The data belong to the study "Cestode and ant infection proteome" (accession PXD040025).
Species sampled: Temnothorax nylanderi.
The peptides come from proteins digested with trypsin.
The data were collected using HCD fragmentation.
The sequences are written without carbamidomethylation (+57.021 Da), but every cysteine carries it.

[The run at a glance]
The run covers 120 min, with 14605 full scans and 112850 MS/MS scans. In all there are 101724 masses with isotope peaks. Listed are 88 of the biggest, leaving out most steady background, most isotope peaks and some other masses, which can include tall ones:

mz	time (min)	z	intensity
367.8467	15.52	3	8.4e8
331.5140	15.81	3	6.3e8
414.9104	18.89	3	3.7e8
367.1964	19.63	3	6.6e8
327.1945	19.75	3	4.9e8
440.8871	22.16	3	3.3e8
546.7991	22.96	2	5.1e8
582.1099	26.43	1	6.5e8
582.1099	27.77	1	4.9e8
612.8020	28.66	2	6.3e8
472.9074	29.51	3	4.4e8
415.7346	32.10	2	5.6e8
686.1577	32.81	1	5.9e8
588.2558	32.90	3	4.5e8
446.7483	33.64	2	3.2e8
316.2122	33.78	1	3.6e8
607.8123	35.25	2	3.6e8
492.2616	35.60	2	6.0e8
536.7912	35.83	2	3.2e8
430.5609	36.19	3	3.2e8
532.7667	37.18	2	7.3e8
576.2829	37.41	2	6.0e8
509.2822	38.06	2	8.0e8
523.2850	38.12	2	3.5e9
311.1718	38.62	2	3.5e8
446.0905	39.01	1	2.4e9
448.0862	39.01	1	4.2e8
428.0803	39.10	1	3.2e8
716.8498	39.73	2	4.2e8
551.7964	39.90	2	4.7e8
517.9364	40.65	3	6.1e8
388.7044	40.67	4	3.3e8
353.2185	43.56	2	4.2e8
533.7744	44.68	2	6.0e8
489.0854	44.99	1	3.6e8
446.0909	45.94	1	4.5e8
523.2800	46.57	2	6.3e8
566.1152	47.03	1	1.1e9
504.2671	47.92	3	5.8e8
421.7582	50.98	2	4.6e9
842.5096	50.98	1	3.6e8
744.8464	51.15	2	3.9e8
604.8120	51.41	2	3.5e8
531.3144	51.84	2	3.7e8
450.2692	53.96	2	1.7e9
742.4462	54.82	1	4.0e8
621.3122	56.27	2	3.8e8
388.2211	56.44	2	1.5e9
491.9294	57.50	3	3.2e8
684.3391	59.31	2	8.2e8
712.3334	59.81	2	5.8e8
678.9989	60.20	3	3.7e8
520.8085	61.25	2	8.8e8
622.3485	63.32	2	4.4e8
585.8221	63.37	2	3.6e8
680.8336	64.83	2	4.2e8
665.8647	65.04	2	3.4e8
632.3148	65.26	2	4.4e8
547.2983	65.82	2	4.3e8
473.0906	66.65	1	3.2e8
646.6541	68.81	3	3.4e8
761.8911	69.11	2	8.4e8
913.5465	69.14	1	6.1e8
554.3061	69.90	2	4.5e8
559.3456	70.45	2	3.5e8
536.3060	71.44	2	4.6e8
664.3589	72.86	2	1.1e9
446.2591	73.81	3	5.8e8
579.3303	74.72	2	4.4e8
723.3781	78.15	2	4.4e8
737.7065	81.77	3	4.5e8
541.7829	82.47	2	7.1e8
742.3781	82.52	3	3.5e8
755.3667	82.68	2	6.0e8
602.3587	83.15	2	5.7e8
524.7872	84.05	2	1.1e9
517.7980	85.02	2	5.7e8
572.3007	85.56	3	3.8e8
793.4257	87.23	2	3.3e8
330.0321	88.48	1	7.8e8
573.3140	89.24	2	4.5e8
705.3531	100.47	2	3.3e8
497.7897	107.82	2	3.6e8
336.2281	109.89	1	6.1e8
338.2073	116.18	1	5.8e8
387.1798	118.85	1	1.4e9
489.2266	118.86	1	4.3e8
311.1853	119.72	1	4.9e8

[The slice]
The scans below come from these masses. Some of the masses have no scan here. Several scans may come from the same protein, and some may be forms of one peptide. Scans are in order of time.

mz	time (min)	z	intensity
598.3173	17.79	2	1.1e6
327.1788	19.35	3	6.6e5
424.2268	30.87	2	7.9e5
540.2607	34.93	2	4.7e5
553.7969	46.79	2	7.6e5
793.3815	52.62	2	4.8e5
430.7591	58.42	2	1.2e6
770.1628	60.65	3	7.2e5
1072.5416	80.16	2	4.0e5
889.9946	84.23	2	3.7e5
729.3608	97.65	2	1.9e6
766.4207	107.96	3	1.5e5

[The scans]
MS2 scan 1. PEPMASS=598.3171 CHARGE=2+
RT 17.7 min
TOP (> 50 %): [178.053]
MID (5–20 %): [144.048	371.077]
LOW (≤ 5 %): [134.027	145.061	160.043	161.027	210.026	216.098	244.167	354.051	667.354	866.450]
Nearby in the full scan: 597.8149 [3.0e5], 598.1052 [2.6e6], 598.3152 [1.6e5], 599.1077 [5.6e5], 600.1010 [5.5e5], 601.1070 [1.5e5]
Peak annotations: 244.167 -> y2 +PK | 667.354 -> y6 | 866.450 -> y8 +AQ | 145.061 -> b2 +SG | 216.098 -> b3 +A
Candidate sequences:
1. SGALAQGQHTPK with an M+1 precursor [0.90]
From: CKLF-like MARVEL transmembrane domain-containing protein 4 (LOC112455777, A0A6J1PWX8, Temnothorax curvispinosus)

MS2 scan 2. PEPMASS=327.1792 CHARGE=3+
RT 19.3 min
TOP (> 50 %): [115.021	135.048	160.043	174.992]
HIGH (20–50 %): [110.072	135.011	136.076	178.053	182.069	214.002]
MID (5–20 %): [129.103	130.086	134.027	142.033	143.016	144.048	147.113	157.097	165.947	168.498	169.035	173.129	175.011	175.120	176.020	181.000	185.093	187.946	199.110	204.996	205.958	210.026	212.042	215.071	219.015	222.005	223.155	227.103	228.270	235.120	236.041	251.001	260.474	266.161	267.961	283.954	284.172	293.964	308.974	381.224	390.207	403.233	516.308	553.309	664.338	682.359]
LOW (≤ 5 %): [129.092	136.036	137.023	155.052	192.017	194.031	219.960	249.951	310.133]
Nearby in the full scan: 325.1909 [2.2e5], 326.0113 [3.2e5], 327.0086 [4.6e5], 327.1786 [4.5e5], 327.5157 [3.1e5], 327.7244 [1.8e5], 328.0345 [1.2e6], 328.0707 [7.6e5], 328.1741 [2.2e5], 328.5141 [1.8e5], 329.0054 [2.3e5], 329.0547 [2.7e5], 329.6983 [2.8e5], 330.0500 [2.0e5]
Peak annotations: 147.113 -> y1 +K | 284.172 -> y2 +H | 381.224 -> y3 +P | 553.309 -> y5 +TA | 682.359 -> y6 +E | 390.207 -> y7(2+) +P | 260.474 -> y7(3+) | 129.103 -> y1-18 | 130.086 -> y1-17 | 266.161 -> y2-18 | 664.338 -> y6-18 | 173.129 -> a2 | 110.072 -> Imm-H
Candidate sequences:
1. ISPETAPHK [0.90]
From: Ferrochelatase (LOC112465197, A0A6J1R1B0, Temnothorax curvispinosus)

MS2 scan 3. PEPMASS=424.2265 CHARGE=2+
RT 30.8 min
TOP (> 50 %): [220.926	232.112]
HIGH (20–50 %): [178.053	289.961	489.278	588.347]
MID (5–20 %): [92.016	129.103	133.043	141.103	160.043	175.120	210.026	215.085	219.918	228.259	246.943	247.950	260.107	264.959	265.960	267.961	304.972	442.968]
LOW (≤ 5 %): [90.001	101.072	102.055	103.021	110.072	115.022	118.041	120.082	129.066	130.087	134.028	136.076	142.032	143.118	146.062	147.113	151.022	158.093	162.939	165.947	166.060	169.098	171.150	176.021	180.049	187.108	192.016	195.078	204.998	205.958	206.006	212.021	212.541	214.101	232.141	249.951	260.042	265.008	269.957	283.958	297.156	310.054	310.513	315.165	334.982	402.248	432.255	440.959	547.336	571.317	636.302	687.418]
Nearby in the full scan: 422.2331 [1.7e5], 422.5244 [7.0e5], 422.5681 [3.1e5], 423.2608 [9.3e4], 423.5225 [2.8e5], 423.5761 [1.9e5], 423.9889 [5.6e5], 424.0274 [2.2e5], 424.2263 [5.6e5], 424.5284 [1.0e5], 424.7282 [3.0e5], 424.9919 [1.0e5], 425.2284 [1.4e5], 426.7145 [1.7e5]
Peak annotations: 175.120 -> y1 +R | 432.255 -> y4 +ASV | 489.278 -> y5 +G | 588.347 -> y6 +V | 687.418 -> y7 +V | 260.107 -> b2 +CV | 158.093 -> y1-17 | 571.317 -> y6-17 | 133.043 -> a1 | 232.112 -> a2 | 315.165 -> int(VGAS)
Candidate sequences:
1. CVVGASVR [0.80]
2. another sequence or form [0.20]
From: Proliferation-associated protein 2G4 (LOC112467953, A0A6J1RIT3, Temnothorax curvispinosus), if the peptide is right

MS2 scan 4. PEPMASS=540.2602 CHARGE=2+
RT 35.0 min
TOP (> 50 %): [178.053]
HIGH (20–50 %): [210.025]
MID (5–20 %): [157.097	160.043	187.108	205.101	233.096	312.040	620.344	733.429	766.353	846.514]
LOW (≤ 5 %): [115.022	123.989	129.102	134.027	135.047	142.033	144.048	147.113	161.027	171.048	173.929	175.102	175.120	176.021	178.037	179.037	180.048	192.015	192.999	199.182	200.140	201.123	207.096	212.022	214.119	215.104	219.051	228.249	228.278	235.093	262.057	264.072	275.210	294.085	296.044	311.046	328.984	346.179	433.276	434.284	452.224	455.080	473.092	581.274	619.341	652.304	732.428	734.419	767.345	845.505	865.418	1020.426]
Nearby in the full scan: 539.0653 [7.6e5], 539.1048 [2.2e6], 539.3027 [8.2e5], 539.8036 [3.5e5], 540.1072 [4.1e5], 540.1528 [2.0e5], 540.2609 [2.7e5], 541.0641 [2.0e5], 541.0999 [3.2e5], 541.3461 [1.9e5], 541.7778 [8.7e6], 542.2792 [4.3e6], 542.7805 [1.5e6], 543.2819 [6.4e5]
Peak annotations: 175.120 -> y1 +R | 452.224 -> y3 +YN | 581.274 -> y4 +E | 652.304 -> y5 +A | 766.353 -> y6 +N | 865.418 -> y7 +V | 215.104 -> b2 +DV | 187.108 -> a2
Candidate sequences:
1. DVVNAEYNR [0.90]
From: phosphoacetylglucosamine mutase (LOC112468344, A0A6J1RFY7, Temnothorax curvispinosus)
Further peaks fit a co-eluting peptide: TMLLGESAKK, charge 2, m/z 539.30; its peaks: 147.113 -> y1 | 233.096 -> b2 | 275.210 -> y2 | 346.179 -> b3 | 433.276 -> y4 | 619.341 -> y6 | 732.428 -> y7

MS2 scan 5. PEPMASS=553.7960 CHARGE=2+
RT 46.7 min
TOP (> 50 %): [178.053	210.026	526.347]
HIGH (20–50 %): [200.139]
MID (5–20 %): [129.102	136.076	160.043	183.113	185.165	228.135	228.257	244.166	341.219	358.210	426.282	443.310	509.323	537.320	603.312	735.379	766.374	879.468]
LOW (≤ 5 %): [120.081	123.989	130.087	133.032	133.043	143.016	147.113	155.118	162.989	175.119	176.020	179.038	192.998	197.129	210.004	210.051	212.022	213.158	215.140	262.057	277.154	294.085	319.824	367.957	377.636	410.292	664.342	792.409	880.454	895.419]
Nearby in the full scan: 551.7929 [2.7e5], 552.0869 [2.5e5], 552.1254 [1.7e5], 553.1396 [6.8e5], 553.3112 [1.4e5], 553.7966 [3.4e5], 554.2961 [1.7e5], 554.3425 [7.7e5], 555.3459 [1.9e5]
Peak annotations: 147.113 -> y1 +K | 244.166 -> y2 +P | 358.210 -> y3 +N | 603.312 -> y6 +SSA | 766.374 -> y7 +Y | 879.468 -> y8 +L | 228.135 -> b2 +NL | 341.219 -> b3 +L | 129.102 -> y1-18 | 130.087 -> y1-17 | 200.139 -> a2 | 136.076 -> Imm-Y
Candidate sequences:
1. NLLYSSANPK [0.99]
From: Proliferation-associated protein 2G4 (LOC112467953, A0A6J1RIT3, Temnothorax curvispinosus)

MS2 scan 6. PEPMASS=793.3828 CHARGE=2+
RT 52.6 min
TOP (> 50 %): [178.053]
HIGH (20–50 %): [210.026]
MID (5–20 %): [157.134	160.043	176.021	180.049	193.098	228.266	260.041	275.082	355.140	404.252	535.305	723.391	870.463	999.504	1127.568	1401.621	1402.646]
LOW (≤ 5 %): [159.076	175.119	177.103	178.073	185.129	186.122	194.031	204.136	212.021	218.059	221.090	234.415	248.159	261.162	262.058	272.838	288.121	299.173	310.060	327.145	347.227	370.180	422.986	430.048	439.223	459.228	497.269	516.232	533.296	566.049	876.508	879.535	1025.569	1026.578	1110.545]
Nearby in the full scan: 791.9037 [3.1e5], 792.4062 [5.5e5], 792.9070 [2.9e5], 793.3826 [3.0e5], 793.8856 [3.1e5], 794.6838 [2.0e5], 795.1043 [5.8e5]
Peak annotations: 248.159 -> y2 +TK | 347.227 -> y3 +V | 535.305 -> y5 +ST | 723.391 -> y7 +ST | 870.463 -> y8 +F | 999.504 -> y9 +E | 1127.568 -> y10 +Q | 1401.621 -> y13 +GGC | 185.129 -> b2 +AI | 299.173 -> b4 +GG | 1110.545 -> y10-17 | 157.134 -> a2 | 275.082 -> int(GGC)
Candidate sequences:
1. AIGGCQEFSTSTVTK [0.99]
From: Dolichyl-diphosphooligosaccharide--protein glycosyltransferase subunit 2 (LOC112461399, A0A6J1QJ28, Temnothorax curvispinosus)

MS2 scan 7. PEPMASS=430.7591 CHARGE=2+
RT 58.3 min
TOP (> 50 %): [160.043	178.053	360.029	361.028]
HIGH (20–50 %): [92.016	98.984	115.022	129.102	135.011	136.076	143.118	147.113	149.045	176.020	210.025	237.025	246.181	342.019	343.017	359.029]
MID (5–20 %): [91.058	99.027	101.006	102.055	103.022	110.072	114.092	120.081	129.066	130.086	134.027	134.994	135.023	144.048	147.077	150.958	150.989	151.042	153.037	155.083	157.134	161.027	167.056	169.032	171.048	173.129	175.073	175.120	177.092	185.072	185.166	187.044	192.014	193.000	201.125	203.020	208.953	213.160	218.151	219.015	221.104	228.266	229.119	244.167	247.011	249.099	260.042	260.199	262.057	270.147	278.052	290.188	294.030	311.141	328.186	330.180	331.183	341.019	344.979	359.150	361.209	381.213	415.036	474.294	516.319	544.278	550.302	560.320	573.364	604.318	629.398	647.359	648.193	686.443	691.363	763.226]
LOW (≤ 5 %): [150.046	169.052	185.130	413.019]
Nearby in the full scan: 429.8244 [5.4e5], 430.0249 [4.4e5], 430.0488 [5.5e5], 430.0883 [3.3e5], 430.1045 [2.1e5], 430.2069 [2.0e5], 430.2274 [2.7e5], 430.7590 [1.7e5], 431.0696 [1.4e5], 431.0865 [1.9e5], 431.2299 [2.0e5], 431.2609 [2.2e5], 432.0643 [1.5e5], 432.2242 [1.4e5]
Peak annotations: 147.113 -> y1 +K | 246.181 -> y2 +V | 361.209 -> y3 +D | 474.294 -> y4 +L | 573.364 -> y5 +V | 686.443 -> y6 +I | 175.073 -> b2 +SS | 129.102 -> y1-18 | 130.086 -> y1-17 | 270.147 -> b3-18 | 147.077 -> a2
Candidate sequences:
1. SSIVLDVK [0.90]
From: Elongation factor 1-beta' (LOC112462012, A0A6J1QQL8, Temnothorax curvispinosus)

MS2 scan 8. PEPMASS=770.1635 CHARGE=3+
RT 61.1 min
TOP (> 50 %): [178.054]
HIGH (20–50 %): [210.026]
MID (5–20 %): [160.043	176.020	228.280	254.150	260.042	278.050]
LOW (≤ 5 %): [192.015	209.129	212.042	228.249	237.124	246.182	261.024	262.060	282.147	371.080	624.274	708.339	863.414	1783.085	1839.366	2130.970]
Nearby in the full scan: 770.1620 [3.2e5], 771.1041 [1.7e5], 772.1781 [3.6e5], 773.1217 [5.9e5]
Peak annotations: no ion series assigned
Candidate sequences: unknown

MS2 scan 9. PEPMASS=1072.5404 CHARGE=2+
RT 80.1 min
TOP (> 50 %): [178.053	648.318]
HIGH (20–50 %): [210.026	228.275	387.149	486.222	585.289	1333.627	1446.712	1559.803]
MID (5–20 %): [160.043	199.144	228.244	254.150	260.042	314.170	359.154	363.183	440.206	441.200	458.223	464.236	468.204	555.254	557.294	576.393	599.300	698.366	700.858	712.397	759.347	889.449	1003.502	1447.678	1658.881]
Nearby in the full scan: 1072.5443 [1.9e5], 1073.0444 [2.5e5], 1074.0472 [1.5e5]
Peak annotations: 363.183 -> y3 +TDK | 464.236 -> y4 +T | 648.318 -> y6 +PS | 889.449 -> y8 +LQ | 1003.502 -> y9 +N | 1333.627 -> y12 +SNE | 1446.712 -> y13 +L | 1559.803 -> y14 +I | 1658.881 -> y15 +V | 387.149 -> b4 | 486.222 -> b5 +V | 585.289 -> b6 +V | 698.366 -> b7 +I | 759.347 -> y7-17 | 468.204 -> b5-18 | 359.154 -> a4 | 458.223 -> a5 | 557.294 -> a6 | 199.144 -> int(VV) | 314.170 -> int(DVV)
Candidate sequences:
1. VGDDVVILSNENLQPSTTDK [0.99]
From: Dolichyl-diphosphooligosaccharide--protein glycosyltransferase subunit 2 (LOC112461399, A0A6J1QJ28, Temnothorax curvispinosus)

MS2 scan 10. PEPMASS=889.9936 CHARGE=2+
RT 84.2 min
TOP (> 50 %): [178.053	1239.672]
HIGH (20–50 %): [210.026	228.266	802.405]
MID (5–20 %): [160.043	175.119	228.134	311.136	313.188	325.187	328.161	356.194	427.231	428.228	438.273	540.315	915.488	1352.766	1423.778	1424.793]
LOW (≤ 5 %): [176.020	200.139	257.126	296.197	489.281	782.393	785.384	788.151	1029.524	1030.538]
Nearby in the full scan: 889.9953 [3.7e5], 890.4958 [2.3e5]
Peak annotations: 175.119 -> y1 +R | 489.281 -> y4 +TNV | 802.405 -> y7 +PSE | 915.488 -> y8 +I | 1029.524 -> y9 +N | 1239.672 -> y11 +PL | 1352.766 -> y12 +L | 1423.778 -> y13 +A | 228.134 -> b2 +VQ | 356.194 -> b3 +Q | 427.231 -> b4 +A | 540.315 -> b5 +L | 785.384 -> y7-17 | 200.139 -> a2 | 257.126 -> int(QQ) | 313.188 -> int(QAL) | 325.187 -> int(PLN) | 328.161 -> int(QQA) | 438.273 -> int(LPLN) | 1424.793 -> y13 isotope
Candidate sequences:
1. VQQALPLNIPSETNVR [0.99]
From: phosphoacetylglucosamine mutase (LOC112468344, A0A6J1RFY7, Temnothorax curvispinosus)

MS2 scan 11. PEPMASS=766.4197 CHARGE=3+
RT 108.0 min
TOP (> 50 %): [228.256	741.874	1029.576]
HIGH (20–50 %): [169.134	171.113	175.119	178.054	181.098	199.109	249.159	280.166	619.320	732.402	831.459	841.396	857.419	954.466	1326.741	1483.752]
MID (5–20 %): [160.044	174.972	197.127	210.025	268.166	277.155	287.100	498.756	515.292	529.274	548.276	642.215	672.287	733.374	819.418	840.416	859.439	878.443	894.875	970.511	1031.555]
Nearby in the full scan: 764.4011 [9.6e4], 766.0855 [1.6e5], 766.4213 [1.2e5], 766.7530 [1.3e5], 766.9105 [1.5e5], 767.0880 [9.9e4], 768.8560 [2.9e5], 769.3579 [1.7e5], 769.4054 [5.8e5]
Peak annotations: 175.119 -> y1 +R | 548.276 -> y5 | 619.320 -> y6 +A | 732.402 -> y7 +I | 831.459 -> y8 +V | 1029.576 -> y10 +PT | 515.292 -> y10(2+) | 1326.741 -> y13 +PTV | 857.419 -> b8 | 970.511 -> b9 +L
Candidate sequences:
1. VCDILGQALPTVPTVIANSATR with an M+1 precursor [0.90]
From: Dolichyl-diphosphooligosaccharide--protein glycosyltransferase subunit 2 (LOC112461399, A0A6J1QJ28, Temnothorax curvispinosus)

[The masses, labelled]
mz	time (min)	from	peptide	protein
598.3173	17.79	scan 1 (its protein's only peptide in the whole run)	SGALAQGQHTPK with an M+1 precursor	CKLF-like MARVEL transmembrane domain-containing protein 4 (A0A6J1PWX8) (rests on one peptide)
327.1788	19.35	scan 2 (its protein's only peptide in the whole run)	ISPETAPHK	Ferrochelatase (A0A6J1R1B0) (rests on one peptide)
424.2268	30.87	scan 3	CVVGASVR (uncertain)	Proliferation-associated protein 2G4 (A0A6J1RIT3), if the peptide is right
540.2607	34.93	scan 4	DVVNAEYNR	phosphoacetylglucosamine mutase (A0A6J1RFY7)
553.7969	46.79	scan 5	NLLYSSANPK	Proliferation-associated protein 2G4 (A0A6J1RIT3)
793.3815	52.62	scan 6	AIGGCQEFSTSTVTK	Dolichyl-diphosphooligosaccharide--protein glycosyltransferase subunit 2 (A0A6J1QJ28)
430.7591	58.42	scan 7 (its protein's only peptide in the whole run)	SSIVLDVK	Elongation factor 1-beta' (A0A6J1QQL8) (rests on one peptide)
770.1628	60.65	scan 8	not assigned	-
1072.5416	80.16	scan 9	VGDDVVILSNENLQPSTTDK	Dolichyl-diphosphooligosaccharide--protein glycosyltransferase subunit 2 (A0A6J1QJ28)
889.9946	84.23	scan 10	VQQALPLNIPSETNVR	phosphoacetylglucosamine mutase (A0A6J1RFY7)
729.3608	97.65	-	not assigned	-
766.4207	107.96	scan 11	VCDILGQALPTVPTVIANSATR with an M+1 precursor	Dolichyl-diphosphooligosaccharide--protein glycosyltransferase subunit 2 (A0A6J1QJ28)

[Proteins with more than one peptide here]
- Scans 4 and 10: 2 peptides of phosphoacetylglucosamine mutase (LOC112468344, A0A6J1RFY7, Temnothorax curvispinosus). These scans cover residues 8-16 and 256-271 of its 312 residues.
- Scans 6, 9 and 11: 3 peptides of Dolichyl-diphosphooligosaccharide--protein glycosyltransferase subunit 2 (LOC112461399, A0A6J1QJ28, Temnothorax curvispinosus). These scans cover residues 103-117 and 302-343 of its 657 residues.